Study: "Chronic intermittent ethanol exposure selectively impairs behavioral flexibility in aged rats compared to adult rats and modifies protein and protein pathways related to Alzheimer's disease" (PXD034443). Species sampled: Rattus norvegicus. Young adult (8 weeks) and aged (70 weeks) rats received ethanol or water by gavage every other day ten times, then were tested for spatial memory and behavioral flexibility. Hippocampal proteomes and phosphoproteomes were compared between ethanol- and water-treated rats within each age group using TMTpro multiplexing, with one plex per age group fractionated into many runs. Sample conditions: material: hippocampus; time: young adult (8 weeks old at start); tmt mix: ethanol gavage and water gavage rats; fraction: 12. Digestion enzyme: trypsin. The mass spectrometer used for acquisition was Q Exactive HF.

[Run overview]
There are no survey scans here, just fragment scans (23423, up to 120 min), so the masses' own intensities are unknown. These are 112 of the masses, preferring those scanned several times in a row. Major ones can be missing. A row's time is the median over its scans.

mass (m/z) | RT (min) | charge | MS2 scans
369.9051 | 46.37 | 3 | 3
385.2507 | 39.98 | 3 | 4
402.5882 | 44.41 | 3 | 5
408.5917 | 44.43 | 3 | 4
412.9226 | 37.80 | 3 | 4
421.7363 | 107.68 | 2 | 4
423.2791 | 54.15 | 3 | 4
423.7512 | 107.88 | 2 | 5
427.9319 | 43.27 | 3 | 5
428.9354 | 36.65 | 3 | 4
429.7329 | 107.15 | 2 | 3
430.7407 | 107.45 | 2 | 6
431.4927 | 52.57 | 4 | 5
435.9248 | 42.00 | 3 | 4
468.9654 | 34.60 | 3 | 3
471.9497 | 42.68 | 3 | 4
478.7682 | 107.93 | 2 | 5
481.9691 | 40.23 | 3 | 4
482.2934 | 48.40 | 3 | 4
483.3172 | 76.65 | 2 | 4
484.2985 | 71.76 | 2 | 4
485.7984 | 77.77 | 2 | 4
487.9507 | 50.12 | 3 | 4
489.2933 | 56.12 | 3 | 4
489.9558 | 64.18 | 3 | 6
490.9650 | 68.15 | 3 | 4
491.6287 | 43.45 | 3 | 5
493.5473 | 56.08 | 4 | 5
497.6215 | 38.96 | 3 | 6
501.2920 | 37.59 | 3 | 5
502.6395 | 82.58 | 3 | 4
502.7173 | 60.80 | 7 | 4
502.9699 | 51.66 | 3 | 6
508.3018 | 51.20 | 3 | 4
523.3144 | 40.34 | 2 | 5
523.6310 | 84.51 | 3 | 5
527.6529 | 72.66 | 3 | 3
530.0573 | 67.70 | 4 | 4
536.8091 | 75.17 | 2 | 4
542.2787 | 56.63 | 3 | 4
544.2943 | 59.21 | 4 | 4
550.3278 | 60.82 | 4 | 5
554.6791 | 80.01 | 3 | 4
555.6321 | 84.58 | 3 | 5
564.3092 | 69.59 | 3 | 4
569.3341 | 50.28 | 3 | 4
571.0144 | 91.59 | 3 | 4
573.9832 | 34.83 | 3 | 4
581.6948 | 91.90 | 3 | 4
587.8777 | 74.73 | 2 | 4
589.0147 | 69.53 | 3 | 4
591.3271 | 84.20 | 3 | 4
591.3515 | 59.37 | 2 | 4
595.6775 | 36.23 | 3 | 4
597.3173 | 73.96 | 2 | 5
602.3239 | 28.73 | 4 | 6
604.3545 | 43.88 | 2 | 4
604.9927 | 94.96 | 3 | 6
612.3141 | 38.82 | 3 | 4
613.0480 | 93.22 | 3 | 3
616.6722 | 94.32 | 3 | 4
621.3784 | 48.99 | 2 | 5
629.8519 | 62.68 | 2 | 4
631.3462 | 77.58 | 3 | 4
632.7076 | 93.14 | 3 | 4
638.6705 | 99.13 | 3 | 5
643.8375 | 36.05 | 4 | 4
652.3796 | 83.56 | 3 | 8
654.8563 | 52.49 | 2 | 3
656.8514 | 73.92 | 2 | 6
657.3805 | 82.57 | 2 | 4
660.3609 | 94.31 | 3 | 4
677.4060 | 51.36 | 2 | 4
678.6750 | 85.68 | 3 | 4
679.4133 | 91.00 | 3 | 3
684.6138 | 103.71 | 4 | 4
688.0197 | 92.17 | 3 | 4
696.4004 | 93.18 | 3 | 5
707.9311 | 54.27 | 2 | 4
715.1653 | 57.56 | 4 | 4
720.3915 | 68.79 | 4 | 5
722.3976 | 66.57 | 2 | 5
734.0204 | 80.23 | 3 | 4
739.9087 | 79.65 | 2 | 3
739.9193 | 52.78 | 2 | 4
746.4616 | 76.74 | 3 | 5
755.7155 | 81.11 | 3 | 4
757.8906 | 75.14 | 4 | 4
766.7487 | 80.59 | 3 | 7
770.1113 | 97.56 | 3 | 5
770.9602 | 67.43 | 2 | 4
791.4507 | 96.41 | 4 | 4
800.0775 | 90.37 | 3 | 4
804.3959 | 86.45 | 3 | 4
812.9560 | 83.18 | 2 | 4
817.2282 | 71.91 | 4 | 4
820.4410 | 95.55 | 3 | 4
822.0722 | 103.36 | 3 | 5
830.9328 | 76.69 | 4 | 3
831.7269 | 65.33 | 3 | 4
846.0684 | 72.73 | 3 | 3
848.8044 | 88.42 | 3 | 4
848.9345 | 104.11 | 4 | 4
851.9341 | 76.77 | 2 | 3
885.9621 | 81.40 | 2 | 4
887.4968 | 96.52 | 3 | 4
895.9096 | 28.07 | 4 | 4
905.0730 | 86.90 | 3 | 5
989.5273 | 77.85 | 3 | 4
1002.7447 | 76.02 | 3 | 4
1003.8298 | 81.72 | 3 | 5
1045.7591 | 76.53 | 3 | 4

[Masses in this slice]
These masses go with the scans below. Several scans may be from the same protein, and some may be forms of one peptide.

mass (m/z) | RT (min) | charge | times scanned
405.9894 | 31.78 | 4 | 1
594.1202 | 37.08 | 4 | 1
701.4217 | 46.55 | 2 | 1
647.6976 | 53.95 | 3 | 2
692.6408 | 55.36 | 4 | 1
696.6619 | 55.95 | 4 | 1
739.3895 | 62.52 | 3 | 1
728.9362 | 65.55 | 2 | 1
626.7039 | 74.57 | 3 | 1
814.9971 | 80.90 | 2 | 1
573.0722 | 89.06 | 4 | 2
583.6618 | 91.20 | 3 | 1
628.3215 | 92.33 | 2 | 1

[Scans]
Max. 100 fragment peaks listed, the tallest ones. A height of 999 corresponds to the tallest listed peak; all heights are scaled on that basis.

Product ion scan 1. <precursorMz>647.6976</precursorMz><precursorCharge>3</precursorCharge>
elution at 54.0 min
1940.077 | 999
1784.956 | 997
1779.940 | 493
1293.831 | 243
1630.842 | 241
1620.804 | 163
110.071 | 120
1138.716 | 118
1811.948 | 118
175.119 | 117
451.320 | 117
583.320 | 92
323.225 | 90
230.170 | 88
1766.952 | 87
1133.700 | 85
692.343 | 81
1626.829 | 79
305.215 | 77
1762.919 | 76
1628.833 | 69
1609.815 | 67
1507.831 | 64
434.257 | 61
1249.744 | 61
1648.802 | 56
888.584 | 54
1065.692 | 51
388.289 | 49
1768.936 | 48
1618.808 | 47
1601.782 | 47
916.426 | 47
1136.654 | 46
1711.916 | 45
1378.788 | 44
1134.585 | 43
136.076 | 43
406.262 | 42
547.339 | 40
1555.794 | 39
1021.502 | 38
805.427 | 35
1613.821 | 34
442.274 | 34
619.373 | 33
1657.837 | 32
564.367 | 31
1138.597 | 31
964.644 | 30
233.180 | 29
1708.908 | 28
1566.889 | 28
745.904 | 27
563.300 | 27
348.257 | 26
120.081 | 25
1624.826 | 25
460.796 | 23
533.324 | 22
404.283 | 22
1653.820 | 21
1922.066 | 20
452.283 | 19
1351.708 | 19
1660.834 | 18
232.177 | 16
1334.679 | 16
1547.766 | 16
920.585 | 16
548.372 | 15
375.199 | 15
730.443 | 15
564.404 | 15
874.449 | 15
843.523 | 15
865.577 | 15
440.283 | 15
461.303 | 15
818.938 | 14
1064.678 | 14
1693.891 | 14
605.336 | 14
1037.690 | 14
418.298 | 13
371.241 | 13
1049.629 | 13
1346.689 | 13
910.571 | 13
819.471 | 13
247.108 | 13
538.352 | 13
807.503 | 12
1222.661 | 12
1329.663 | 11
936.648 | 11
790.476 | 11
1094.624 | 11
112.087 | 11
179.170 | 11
Ion assignments: 112.087: immonium R-NH3; 175.119: y1; 305.215: whole tag; 375.199: y3; 406.262: a1; 434.257: b1; 452.283: y5-NH3 2+; 460.796: y5 2+; 563.300: b2; 692.343: b3; 745.904: y10-NH3 2+; 790.476: y4-NH3; 805.427: b4; 807.503: y4; 819.471: b9 2+; 874.449: b5-H2O; 920.585: y5; 1021.502: b6; 1049.629: y6; 1134.585: b7; 1136.654: y7; 1249.744: y8; 1378.788: y9; 1507.831: y10; 1566.889: b8
Likeliest peptide: [TMTpro]-EEEISELK[TMTpro]AER [fairly high, 90%]
Source protein: Protein tyrosine phosphatase, receptor type, f polypeptide (PTPRF), interacting protein (Liprin), alpha 2 (Predicted) (Ppfia2, A6IGB9)

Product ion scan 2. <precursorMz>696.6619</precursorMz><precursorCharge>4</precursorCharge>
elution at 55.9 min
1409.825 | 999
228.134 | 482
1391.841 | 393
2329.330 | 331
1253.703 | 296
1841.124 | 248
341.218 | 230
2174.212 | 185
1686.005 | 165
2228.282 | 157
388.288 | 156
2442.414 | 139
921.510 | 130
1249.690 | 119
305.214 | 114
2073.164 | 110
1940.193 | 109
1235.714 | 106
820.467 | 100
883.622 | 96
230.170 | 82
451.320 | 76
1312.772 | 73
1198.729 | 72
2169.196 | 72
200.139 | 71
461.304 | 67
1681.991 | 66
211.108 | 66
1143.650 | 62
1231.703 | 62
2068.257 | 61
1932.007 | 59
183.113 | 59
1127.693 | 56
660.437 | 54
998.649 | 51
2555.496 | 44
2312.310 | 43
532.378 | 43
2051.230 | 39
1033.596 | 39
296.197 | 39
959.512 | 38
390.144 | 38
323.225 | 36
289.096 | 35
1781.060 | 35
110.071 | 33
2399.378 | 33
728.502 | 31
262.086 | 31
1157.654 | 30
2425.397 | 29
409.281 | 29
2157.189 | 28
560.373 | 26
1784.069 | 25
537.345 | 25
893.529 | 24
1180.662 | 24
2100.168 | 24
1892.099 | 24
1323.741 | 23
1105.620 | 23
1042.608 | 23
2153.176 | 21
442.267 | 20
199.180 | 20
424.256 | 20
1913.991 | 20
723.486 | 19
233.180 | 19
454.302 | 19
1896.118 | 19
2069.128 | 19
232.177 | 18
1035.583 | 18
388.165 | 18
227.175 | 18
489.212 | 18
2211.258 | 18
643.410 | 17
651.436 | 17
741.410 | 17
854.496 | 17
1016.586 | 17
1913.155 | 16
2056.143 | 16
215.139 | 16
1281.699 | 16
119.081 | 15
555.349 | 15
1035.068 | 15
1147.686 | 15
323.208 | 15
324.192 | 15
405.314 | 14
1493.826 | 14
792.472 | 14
Ion assignments: 199.180: LL-CO internal; 200.139: a2; 211.108: b2-NH3; 215.139: LT internal; 227.175: LL internal; 228.134: b2; 262.086: TC[Carbamidomethyl] internal; 289.096: C[Carbamidomethyl]Q internal; 305.214: whole tag; 323.208: b3-H2O; 324.192: b3-NH3; 341.218: b3; 388.165: C[Carbamidomethyl]QV internal; 390.144: TC[Carbamidomethyl]Q internal; 442.267: NLLT internal; 451.320: y1; 454.302: b4; 489.212: TC[Carbamidomethyl]QV internal; 532.378: VK[TMTpro] internal; 537.345: b5-H2O; 555.349: b5; 660.437: QVK[TMTpro] internal; 820.467: b12-NH3 2+; 883.622: y2; 959.512: PNAEDK[TMTpro] internal; 998.649: y3; 1127.693: y4; 1198.729: y5; 1312.772: y6; 1409.825: y7; 2051.230: y10-H2O; 2211.258: y11-H2O; 2312.310: y12-H2O; 2425.397: y13-H2O
Likeliest peptide: LNLLTC[Carbamidomethyl]QVK[TMTpro]PNAEDK[TMTpro]K[TMTpro] [high, 99%]
Source protein: Arf-GAP with SH3 domain, ANK repeat and PH domain-containing protein 1 (Asap1, Q1AAU6)

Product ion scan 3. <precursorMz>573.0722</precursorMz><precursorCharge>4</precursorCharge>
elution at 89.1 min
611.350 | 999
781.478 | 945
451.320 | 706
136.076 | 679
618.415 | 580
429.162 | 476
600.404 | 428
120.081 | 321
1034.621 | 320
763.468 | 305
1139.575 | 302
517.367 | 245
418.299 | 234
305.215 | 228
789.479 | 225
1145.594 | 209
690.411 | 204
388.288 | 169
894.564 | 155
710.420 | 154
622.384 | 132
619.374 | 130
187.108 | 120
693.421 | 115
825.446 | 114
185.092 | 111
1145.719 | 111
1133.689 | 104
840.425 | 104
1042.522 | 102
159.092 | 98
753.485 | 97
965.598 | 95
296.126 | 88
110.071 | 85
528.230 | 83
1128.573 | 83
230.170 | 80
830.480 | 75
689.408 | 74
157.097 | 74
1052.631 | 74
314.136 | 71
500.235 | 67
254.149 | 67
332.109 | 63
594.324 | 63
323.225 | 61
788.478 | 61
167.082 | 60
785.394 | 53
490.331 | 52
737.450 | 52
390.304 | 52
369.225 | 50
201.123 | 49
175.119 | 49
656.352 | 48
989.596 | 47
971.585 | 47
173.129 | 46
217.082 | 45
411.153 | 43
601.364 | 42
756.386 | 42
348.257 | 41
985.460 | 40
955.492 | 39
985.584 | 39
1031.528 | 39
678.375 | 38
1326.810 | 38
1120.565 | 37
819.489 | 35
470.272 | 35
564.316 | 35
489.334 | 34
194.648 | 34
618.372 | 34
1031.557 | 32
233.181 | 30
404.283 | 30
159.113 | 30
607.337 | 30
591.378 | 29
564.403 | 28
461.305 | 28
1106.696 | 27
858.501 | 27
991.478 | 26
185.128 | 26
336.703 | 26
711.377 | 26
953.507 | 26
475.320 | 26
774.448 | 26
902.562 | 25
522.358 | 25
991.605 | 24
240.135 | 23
Ion assignments: 136.076: immonium Y; 157.097: PS-CO internal; 159.113: SV-CO internal; 167.082: PS-H2O internal; 173.129: VT-CO internal; 185.092: PS internal; 185.128: LA internal; 187.108: SV internal; 201.123: VT internal; 217.082: SE internal; 296.126: PSE-H2O internal; 305.215: whole tag; 314.136: PSE internal; 332.109: SED internal; 390.304: a1; 418.299: b1; 429.162: PSED internal; 451.320: y1; 517.367: b2; 528.230: PSEDV internal; 594.324: y2-NH3; 600.404: b3-H2O; 611.350: y2; 618.415: b3; 710.420: y3; 753.485: a4; 763.468: b4-H2O; 781.478: b4; 825.446: y4; 894.564: b5; 965.598: b6; 1034.621: b7-H2O; 1052.631: b7; 1120.565: y7-H2O; 1133.689: b8-H2O
Likeliest peptide: [TMTpro]-LVTYLASVPSEDVC[Carbamidomethyl]K[TMTpro] [high, 99%]
Source protein: a variant or close relative of Kalirin (Kalrn, P97924)

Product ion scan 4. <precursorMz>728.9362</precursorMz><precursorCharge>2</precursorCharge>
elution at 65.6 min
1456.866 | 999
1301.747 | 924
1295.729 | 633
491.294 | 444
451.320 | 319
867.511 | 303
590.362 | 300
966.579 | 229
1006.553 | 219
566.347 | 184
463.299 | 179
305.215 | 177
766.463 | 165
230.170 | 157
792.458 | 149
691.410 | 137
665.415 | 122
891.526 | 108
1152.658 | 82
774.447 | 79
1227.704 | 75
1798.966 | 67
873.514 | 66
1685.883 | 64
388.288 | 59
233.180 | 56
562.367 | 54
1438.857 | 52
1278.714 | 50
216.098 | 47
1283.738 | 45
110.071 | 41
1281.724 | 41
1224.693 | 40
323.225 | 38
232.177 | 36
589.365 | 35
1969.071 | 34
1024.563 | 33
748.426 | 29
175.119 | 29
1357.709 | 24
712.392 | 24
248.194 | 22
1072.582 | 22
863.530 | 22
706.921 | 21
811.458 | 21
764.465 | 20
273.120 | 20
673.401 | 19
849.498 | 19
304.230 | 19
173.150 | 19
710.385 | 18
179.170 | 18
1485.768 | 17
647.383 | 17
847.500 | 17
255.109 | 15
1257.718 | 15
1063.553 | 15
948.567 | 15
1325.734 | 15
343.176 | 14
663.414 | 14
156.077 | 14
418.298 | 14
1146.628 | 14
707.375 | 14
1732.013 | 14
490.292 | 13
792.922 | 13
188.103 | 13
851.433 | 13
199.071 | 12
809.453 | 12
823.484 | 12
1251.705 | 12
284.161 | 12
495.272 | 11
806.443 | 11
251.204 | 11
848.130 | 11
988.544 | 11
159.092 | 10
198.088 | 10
Ion assignments: 159.092: immonium W; 305.215: whole tag; 451.320: y1; 463.299: a1; 491.294: b1; 562.367: a2; 566.347: y2; 590.362: b2; 663.414: a3; 665.415: y3; 673.401: b3-H2O; 691.410: b3; 764.465: a4; 766.463: y4; 774.447: b4-H2O; 792.458: b4; 849.498: y5-H2O; 863.530: a5; 867.511: y5; 873.514: b5-H2O; 891.526: b5; 948.567: y6-H2O; 966.579: y6; 988.544: b6-H2O; 1006.553: b6; 1456.866: prec
Likeliest peptide: [TMTpro]-WVTTVDK[TMTpro] [high, 99%]
Source protein: Kalirin (Kalrn, P97924)

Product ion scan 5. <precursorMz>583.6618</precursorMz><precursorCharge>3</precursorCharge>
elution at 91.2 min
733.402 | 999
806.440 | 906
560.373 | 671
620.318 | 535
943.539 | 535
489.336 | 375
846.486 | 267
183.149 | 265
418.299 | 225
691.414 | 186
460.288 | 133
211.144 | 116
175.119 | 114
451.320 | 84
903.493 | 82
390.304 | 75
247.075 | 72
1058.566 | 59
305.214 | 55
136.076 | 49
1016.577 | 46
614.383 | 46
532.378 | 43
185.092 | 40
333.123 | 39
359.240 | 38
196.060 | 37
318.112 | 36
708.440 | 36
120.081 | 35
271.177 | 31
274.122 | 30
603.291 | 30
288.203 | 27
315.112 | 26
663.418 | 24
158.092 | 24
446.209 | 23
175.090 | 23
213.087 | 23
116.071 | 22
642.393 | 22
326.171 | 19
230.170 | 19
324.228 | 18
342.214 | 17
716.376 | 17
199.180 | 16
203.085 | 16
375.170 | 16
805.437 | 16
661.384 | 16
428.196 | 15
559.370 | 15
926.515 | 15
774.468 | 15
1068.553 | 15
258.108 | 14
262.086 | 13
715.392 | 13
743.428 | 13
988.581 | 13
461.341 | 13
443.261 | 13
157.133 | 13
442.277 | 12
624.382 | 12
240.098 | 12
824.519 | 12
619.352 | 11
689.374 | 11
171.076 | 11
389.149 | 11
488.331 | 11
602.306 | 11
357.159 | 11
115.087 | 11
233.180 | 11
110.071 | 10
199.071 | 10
Ion assignments: 158.092: y1-NH3; 175.090: AM-CO internal; 175.119: y1; 183.149: PI-CO internal; 185.092: DP-CO internal; 203.085: AM internal; 211.144: PI internal; 213.087: DP internal; 247.075: MD internal; 262.086: C[Carbamidomethyl]T internal; 271.177: y2-NH3; 274.122: IC[Carbamidomethyl] internal; 288.203: y2; 305.214: whole tag; 315.112: C[Carbamidomethyl]TA-H2O internal; 318.112: AMD internal; 324.228: PII internal; 326.171: DPI internal; 333.123: C[Carbamidomethyl]TA internal; 342.214: y3-NH3; 357.159: IC[Carbamidomethyl]T-H2O internal; 359.240: y3; 375.170: IC[Carbamidomethyl]T internal; 389.149: AAMD internal; 390.304: a1; 418.299: b1; 442.277: y4-H2O; 443.261: y4-NH3; 446.209: IC[Carbamidomethyl]TA internal; 460.288: y4; 461.341: a2; 489.336: b2; 532.378: a3; 560.373: b3; 602.306: y5-H2O; 603.291: y5-NH3; 620.318: y5; 663.418: a4; 691.414: b4; 715.392: y6-H2O; 716.376: y6-NH3; 733.402: y6; 806.440: b5; 846.486: y7; 903.493: b6; 926.515: y8-NH3; 943.539: y8; 988.581: a7; 1016.577: b7; 1058.566: y9
Likeliest peptide: [TMTpro]-IAAMDPIIC[Carbamidomethyl]TALR [high, 99%]
Source protein: 4'-phosphopantetheine phosphatase (Pank4, Q923S8)

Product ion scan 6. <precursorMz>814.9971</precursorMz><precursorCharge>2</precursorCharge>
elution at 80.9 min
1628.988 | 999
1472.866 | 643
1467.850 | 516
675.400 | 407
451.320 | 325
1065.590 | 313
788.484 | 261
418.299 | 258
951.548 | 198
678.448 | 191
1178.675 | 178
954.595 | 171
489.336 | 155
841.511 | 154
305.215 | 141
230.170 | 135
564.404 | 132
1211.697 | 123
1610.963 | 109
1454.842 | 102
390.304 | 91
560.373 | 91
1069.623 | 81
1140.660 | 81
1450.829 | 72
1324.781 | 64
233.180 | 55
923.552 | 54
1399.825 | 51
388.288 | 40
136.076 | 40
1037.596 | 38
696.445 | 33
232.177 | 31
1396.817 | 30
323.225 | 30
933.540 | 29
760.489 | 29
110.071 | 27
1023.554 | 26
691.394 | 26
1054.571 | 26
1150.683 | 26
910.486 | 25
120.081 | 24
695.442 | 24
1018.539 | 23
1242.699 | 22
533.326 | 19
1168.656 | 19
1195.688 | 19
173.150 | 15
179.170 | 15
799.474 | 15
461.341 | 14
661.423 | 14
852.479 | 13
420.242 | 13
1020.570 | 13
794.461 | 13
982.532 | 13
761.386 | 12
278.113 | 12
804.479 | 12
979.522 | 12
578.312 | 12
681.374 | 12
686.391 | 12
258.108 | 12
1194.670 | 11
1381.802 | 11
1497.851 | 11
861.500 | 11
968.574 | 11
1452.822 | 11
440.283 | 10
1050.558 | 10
Ion assignments: 136.076: immonium Y; 258.108: AAD internal; 278.113: YN internal; 305.215: whole tag; 390.304: a1; 418.299: b1; 451.320: y1; 461.341: a2; 489.336: b2; 560.373: b3; 564.404: y2; 661.423: y3-NH3; 675.400: b4; 678.448: y3; 760.489: a5; 788.484: b5; 841.511: y4; 923.552: a6; 933.540: b6-H2O; 951.548: b6; 954.595: y5; 1037.596: a7; 1065.590: b7; 1069.623: y6; 1140.660: y7; 1150.683: a8; 1178.675: b8; 1194.670: y8-NH3; 1211.697: y8; 1628.988: prec
Likeliest peptide: [TMTpro]-LAADLYNIK[TMTpro] [high, 99%]
Source protein: Arf-GAP with SH3 domain, ANK repeat and PH domain-containing protein 1 (Asap1, Q1AAU6)

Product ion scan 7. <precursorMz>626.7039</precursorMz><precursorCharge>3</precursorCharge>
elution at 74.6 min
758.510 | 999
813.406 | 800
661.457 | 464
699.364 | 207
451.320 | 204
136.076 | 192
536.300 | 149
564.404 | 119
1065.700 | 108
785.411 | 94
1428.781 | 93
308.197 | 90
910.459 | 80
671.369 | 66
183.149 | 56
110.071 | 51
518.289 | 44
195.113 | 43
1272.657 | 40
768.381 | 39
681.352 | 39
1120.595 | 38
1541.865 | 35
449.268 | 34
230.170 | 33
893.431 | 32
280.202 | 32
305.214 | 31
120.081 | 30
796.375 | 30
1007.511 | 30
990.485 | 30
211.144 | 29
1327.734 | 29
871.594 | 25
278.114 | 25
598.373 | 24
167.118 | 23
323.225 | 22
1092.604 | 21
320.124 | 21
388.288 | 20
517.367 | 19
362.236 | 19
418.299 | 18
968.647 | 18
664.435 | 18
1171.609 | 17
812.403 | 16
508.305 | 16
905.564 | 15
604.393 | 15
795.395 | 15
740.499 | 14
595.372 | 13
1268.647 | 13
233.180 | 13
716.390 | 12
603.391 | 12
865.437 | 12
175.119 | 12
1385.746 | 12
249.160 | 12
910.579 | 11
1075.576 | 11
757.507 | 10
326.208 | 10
Ion assignments: 136.076: immonium Y; 167.118: PP-CO internal; 183.149: PL-CO internal; 195.113: PP internal; 211.144: PL internal; 278.114: YN internal; 305.214: whole tag; 308.197: PPL internal; 362.236: b1; 449.268: b2; 451.320: y1; 508.305: a3; 518.289: b3-H2O; 536.300: b3; 564.404: y2; 661.457: y3; 671.369: a4; 681.352: b4-H2O; 699.364: b4; 740.499: y4-H2O; 758.510: y4; 785.411: a5; 795.395: b5-H2O; 796.375: b5-NH3; 813.406: b5; 871.594: y5; 893.431: b6-NH3; 910.459: b6; 968.647: y6; 990.485: b7-NH3; 1007.511: b7; 1065.700: y7; 1092.604: a8; 1120.595: b8
Likeliest peptide: [TMTpro]-GSSYNPPLPPLK[TMTpro] [high, 99%]
Source protein: Kalirin (Kalrn, P97924)

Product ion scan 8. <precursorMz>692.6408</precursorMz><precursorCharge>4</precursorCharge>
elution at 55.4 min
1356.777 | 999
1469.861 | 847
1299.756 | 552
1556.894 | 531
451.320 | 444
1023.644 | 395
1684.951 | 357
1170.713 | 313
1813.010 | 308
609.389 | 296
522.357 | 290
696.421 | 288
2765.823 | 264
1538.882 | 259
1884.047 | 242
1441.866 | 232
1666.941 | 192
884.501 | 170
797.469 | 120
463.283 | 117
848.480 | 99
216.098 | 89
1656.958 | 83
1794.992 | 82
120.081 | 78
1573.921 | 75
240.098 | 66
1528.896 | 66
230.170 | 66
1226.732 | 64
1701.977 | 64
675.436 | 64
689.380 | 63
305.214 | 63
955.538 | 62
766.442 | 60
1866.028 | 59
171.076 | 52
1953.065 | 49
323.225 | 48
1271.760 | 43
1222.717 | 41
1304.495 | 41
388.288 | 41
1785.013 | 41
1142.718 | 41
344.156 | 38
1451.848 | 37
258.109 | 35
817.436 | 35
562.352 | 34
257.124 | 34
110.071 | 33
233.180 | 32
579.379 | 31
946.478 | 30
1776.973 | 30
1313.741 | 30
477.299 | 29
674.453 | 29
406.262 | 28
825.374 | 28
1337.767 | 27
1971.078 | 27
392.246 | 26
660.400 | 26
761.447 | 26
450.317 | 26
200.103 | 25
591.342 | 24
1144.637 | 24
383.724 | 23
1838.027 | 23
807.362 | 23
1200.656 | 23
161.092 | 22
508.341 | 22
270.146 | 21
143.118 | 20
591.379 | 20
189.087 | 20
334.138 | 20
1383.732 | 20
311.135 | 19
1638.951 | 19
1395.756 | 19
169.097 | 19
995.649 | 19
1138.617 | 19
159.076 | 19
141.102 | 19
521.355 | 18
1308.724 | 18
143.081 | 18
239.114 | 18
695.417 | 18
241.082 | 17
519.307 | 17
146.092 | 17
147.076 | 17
Ion assignments: 120.081: immonium F; 159.076: AS internal; 161.092: ST-CO internal; 171.076: ST-H2O internal; 189.087: ST internal; 200.103: QA internal; 216.098: SQ internal; 257.124: QQ internal; 305.214: whole tag; 334.138: FEG internal; 344.156: SQQ internal; 406.262: b1; 451.320: y1; 477.299: b2; 522.357: y2; 591.342: b3; 591.379: y3-H2O; 609.389: y3; 696.421: y4; 766.442: K[TMTpro]FEG internal; 797.469: y5; 884.501: y6; 955.538: y7; 995.649: a4; 1023.644: b4; 1142.718: a5; 1170.713: b5; 1271.760: a6; 1299.756: b6; 1356.777: b7; 1441.866: a8; 1451.848: b8-H2O; 1469.861: b8; 1528.896: a9; 1538.882: b9-H2O; 1556.894: b9; 1656.958: a10; 1666.941: b10-H2O; 1684.951: b10; 1785.013: a11; 1794.992: b11-H2O; 1813.010: b11; 1866.028: b12-H2O; 1884.047: b12; 1953.065: b13-H2O; 1971.078: b13
Likeliest peptide: [TMTpro]-TANK[TMTpro]FEGLSQQASTSSAK[TMTpro] [high, 99%]
Source protein: Arf-GAP with SH3 domain, ANK repeat and PH domain-containing protein 1 (Asap1, Q1AAU6)

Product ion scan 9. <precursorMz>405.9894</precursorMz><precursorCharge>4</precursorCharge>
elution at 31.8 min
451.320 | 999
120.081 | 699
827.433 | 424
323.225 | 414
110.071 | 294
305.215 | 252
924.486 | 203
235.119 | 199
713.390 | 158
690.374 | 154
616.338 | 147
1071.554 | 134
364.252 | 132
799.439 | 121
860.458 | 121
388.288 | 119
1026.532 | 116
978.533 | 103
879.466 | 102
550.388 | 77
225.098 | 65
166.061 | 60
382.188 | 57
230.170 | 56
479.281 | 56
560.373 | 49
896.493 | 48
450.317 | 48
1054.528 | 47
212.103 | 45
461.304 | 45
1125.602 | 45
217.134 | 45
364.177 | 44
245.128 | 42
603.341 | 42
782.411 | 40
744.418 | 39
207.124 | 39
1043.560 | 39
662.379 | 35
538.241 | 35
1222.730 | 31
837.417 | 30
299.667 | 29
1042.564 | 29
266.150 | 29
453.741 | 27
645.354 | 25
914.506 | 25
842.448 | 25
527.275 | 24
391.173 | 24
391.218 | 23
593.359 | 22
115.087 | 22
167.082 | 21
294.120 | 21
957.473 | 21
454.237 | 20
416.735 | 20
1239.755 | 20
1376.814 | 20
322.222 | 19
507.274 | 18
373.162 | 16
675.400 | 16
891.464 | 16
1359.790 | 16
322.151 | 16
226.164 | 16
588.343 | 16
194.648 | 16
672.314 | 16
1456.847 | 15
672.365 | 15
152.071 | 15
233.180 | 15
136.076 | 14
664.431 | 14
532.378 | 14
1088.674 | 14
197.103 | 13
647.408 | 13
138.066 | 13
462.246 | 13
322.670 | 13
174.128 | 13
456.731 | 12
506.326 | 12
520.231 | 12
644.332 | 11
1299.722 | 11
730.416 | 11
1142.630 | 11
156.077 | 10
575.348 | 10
Ion assignments: 110.071: immonium H; 120.081: immonium F; 226.164: y1 2+; 305.215: whole tag; 322.151: PHS internal; 451.320: y1; 527.275: b7-H2O 2+; 532.378: y2-H2O; 550.388: y2; 647.408: y3-NH3; 664.431: y3; 842.448: b5-H2O; 860.458: b5; 1043.560: a7; 1054.528: b7-NH3; 1071.554: b7
Likeliest peptide: [TMTpro]-FPHSSPNVK[TMTpro] [fairly high, 95%]
Source protein: Diacylglycerol kinase beta (Dgkb, P49621)

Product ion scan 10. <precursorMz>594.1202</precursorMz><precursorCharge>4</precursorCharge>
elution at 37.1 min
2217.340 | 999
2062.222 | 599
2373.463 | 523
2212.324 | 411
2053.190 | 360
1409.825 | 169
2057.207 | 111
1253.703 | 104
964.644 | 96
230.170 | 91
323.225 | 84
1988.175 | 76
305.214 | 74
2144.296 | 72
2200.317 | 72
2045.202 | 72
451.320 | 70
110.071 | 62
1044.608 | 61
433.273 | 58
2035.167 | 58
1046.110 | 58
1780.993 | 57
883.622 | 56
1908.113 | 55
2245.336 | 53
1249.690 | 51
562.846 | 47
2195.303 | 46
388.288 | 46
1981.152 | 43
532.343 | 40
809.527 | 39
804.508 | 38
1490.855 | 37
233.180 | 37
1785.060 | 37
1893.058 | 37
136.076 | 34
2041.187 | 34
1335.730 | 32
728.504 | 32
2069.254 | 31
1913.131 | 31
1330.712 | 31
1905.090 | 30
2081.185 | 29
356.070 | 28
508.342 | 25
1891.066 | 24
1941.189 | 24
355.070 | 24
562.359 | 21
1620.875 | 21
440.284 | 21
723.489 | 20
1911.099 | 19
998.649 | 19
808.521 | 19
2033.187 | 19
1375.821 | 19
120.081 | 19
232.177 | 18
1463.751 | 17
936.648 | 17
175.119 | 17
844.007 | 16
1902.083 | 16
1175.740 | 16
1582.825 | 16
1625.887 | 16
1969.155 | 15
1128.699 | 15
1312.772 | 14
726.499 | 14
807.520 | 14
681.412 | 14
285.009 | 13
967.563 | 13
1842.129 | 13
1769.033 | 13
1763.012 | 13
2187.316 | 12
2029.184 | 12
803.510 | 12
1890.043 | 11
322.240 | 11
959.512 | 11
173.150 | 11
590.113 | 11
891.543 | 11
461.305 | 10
Against scan 2, this peptide measures about 410.17 Da lighter. Recurring here: that scan's y1, y2, y3, y6 and y7.
Ion assignments: 305.214: whole tag; 433.273: b1; 451.320: y1; 532.343: b2; 883.622: y2; 936.648: a3; 964.644: b3; 998.649: y3; 1175.740: b5; 1312.772: y6; 1375.821: b7; 1409.825: y7; 1490.855: b8; 1842.129: y8; 1941.189: y9; 2373.463: prec
Likeliest peptide: [TMTpro]-QVK[TMTpro]PNAEDK[TMTpro]K[TMTpro] [fairly high, 90%]
Source protein: Arf-GAP with SH3 domain, ANK repeat and PH domain-containing protein 1 (Asap1, Q1AAU6)

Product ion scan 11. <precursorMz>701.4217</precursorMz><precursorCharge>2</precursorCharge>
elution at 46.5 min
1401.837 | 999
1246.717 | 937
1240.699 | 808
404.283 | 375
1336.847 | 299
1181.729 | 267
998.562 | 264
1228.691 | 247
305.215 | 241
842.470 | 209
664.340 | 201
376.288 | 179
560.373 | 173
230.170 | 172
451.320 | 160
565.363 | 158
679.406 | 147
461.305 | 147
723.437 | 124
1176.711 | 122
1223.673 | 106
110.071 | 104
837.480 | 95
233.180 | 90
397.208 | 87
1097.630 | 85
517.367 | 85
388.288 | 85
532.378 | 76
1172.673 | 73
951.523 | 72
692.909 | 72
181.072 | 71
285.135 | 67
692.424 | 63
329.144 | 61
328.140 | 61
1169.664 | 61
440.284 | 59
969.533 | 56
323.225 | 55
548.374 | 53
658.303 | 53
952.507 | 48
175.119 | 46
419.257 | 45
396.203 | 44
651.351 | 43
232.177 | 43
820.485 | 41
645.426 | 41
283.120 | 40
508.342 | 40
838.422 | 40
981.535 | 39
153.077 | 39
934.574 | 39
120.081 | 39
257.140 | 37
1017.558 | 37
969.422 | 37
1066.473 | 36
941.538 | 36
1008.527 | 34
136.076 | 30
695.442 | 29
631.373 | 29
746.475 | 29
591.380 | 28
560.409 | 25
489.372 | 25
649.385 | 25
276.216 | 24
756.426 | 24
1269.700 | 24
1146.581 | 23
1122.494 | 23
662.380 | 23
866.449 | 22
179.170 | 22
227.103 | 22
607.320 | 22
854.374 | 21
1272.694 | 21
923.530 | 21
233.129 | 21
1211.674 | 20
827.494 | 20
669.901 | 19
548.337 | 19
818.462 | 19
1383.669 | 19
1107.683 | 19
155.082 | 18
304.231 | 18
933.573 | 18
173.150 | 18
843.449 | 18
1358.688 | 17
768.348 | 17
Ion assignments: 136.076: immonium Y; 305.215: whole tag; 376.288: a1; 404.283: b1; 451.320: y1; 461.305: b2; 532.378: a3; 548.337: y2-NH3; 560.373: b3; 565.363: y2; 662.380: y3-NH3; 679.406: y3; 692.909: prec-NH3 2+; 695.442: a4; 723.437: b4; 837.480: b5; 842.470: y4; 923.530: a6; 941.538: y5; 951.523: b6; 981.535: y6-NH3; 998.562: y6; 1401.837: prec
Likeliest peptide: [TMTpro]-VGVYNNK[TMTpro] [high, 99%]
Source protein: Contactin-3 (Cntn3, Q62682) (or a close relative)

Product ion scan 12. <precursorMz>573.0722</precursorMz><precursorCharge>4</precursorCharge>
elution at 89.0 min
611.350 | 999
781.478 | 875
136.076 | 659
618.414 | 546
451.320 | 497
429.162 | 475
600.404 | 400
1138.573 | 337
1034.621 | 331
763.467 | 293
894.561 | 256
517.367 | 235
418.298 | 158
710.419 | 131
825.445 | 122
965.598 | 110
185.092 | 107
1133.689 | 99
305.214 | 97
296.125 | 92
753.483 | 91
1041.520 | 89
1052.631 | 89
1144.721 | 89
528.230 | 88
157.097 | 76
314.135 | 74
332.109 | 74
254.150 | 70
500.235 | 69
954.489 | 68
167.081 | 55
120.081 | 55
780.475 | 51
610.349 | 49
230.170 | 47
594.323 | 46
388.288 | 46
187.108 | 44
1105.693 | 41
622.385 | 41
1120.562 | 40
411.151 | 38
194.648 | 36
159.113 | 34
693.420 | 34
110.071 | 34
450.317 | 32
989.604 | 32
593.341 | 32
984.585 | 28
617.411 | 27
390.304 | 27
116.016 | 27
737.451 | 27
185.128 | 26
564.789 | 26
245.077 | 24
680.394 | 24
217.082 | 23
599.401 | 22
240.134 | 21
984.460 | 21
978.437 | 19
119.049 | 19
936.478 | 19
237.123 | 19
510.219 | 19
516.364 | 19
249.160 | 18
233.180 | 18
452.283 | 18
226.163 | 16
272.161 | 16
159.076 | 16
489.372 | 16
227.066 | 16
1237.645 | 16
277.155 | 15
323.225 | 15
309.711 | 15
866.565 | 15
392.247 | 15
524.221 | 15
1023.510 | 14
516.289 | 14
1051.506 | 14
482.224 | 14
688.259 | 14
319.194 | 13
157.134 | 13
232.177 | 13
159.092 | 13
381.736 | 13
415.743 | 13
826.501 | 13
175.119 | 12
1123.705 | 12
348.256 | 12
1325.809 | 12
The same precursor as scan 3 and at about the same time. Recurring here: that scan's b4, b5, b6, b7, y1, y2, y3 and y4.
Ion assignments: 136.076: immonium Y; 157.097: PS-CO internal; 157.134: LA-CO internal; 159.076: AS internal; 159.113: SV-CO internal; 167.081: PS-H2O internal; 185.092: PS internal; 185.128: LA internal; 187.108: SV internal; 217.082: SE internal; 226.163: y1 2+; 227.066: ED-H2O internal; 245.077: ED internal; 249.160: YL-CO internal; 254.150: LAS-H2O internal; 272.161: LAS internal; 277.155: YL internal; 296.125: PSE-H2O internal; 305.214: whole tag; 314.135: PSE internal; 332.109: SED internal; 390.304: a1; 418.298: b1; 429.162: PSED internal; 451.320: y1; 489.372: a2; 517.367: b2; 528.230: PSEDV internal; 593.341: y2-H2O; 594.323: y2-NH3; 600.404: b3-H2O; 611.350: y2; 618.414: b3; 688.259: PSEDVC[Carbamidomethyl] internal; 710.419: y3; 753.483: a4; 763.467: b4-H2O; 781.478: b4; 825.445: y4; 866.565: a5; 894.561: b5; 954.489: y5; 965.598: b6; 1023.510: y6-H2O; 1034.621: b7-H2O; 1041.520: y6; 1052.631: b7; 1120.562: y7-H2O; 1133.689: b8-H2O; 1138.573: y7; 1237.645: y8
Likeliest peptide: [TMTpro]-LVTYLASVPSEDVC[Carbamidomethyl]K[TMTpro] [high, 99%]
Source protein: a variant or close relative of Kalirin (Kalrn, P97924)

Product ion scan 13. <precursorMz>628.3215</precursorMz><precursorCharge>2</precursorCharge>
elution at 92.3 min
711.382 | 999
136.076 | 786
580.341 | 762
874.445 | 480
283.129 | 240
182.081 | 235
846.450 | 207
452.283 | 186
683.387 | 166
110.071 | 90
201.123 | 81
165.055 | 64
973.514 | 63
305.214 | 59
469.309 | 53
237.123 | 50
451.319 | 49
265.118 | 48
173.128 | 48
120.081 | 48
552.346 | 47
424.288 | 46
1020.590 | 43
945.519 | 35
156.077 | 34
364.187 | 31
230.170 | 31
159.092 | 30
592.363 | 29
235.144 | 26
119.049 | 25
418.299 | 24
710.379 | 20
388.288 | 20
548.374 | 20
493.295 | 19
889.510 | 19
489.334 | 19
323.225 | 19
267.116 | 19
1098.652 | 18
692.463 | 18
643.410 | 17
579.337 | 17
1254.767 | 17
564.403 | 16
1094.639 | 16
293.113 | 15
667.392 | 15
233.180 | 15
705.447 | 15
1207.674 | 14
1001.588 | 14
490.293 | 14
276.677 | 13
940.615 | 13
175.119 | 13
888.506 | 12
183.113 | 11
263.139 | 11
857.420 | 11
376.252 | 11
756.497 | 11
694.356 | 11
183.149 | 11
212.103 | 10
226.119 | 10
Ion assignments: 120.081: immonium F; 136.076: immonium Y; 173.128: VT-CO internal; 182.081: y1; 183.113: VT-H2O internal; 201.123: VT internal; 235.144: YV-CO internal; 263.139: YV internal; 265.118: y2-H2O; 283.129: y2; 305.214: whole tag; 364.187: y3-H2O; 424.288: a1; 452.283: b1; 552.346: a2; 580.341: b2; 683.387: a3; 694.356: b3-NH3; 711.382: b3; 846.450: a4; 857.420: b4-NH3; 874.445: b4; 945.519: a5; 973.514: b5
Likeliest peptide: [TMTpro]-FQMYVTY [high, 99%]
Source protein: Kalirin (Kalrn, P97924) (or a close relative)

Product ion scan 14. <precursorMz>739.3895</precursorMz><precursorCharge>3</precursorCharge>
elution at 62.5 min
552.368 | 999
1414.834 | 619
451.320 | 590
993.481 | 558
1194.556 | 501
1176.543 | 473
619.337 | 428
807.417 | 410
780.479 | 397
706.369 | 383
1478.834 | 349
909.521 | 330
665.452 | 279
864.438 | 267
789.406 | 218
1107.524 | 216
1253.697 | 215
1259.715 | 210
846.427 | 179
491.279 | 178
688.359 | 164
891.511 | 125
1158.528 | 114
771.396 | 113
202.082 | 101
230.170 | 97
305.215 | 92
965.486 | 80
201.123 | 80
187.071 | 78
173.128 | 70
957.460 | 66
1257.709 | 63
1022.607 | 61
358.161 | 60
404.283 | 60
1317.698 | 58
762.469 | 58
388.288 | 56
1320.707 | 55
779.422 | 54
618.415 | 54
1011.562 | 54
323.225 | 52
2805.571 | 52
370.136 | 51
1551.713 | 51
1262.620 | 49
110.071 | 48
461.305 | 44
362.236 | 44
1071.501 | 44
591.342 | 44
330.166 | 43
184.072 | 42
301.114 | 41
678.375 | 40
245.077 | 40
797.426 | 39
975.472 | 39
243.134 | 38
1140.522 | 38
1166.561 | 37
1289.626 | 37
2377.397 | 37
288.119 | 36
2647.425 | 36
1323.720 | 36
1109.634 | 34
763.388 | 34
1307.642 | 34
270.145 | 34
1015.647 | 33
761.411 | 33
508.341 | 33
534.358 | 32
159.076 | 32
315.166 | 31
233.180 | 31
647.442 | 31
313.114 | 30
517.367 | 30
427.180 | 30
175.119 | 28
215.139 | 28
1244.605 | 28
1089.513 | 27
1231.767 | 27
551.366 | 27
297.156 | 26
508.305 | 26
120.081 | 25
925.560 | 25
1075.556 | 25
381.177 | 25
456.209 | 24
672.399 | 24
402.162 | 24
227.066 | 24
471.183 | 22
Ion assignments: 159.076: TG internal; 173.128: SL-CO internal; 184.072: NS-H2O internal; 187.071: GE internal; 201.123: SL internal; 202.082: NS internal; 215.139: LT internal; 227.066: ED-H2O internal; 243.134: LE internal; 245.077: ED internal; 288.119: TGE internal; 297.156: NSL-H2O internal; 301.114: GEN internal; 305.215: whole tag; 315.166: NSL internal; 330.166: SLE internal; 358.161: LED internal; 362.236: b1; 402.162: TGEN internal; 451.320: y1; 491.279: b2; 534.358: y2-H2O; 552.368: y2; 591.342: a3; 619.337: b3; 647.442: y3-H2O; 665.452: y3; 678.375: a4; 688.359: b4-H2O; 706.369: b4; 762.469: y4-H2O; 779.422: a5; 780.479: y4; 789.406: b5-H2O; 807.417: b5; 846.427: b6-H2O; 864.438: b6; 891.511: y5-H2O; 909.521: y5; 965.486: a7; 975.472: b7-H2O; 993.481: b7; 1022.607: y6; 1089.513: b8-H2O; 1107.524: b8; 1109.634: y7; 1166.561: a9; 1176.543: b9-H2O; 1194.556: b9; 1289.626: b10-H2O; 1307.642: b10; 1551.713: b12
Likeliest peptide: [TMTpro]-GEQSTGENSLEDLTK[TMTpro] [high, 99%]
Source protein: Arf-GAP with SH3 domain, ANK repeat and PH domain-containing protein 1 (Asap1, Q1AAU6)

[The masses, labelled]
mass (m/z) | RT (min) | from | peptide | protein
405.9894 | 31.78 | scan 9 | [TMTpro]-FPHSSPNVK[TMTpro] | Dgkb
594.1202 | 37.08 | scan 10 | [TMTpro]-QVK[TMTpro]PNAEDK[TMTpro]K[TMTpro] | Asap1
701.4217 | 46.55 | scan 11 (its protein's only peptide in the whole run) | [TMTpro]-VGVYNNK[TMTpro] | Cntn3 (or a close relative) (rests on one peptide)
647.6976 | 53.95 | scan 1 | [TMTpro]-EEEISELK[TMTpro]AER | Ppfia2
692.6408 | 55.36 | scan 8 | [TMTpro]-TANK[TMTpro]FEGLSQQASTSSAK[TMTpro] | Asap1
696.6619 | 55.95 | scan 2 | LNLLTC[Carbamidomethyl]QVK[TMTpro]PNAEDK[TMTpro]K[TMTpro] | Asap1
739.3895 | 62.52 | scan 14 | [TMTpro]-GEQSTGENSLEDLTK[TMTpro] | Asap1
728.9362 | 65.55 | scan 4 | [TMTpro]-WVTTVDK[TMTpro] | Kalrn
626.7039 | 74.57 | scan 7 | [TMTpro]-GSSYNPPLPPLK[TMTpro] | Kalrn
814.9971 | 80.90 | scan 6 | [TMTpro]-LAADLYNIK[TMTpro] | Asap1
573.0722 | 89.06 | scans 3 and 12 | [TMTpro]-LVTYLASVPSEDVC[Carbamidomethyl]K[TMTpro] | a variant or close relative of Kalrn
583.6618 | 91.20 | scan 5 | [TMTpro]-IAAMDPIIC[Carbamidomethyl]TALR | Pank4
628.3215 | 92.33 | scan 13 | [TMTpro]-FQMYVTY | Kalrn (or a close relative)

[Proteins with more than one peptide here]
- Scans 2, 6, 8, 10 and 14: 5 peptides of Arf-GAP with SH3 domain, ANK repeat and PH domain-containing protein 1 (Asap1, Q1AAU6). These scans cover residues 268-276, 380-395, 437-451 and 881-898 of its 1144 residues.
- Scans 3, 4, 7, 12 and 13: 4 peptides of Kalirin (Kalrn, P97924) or of its close relatives.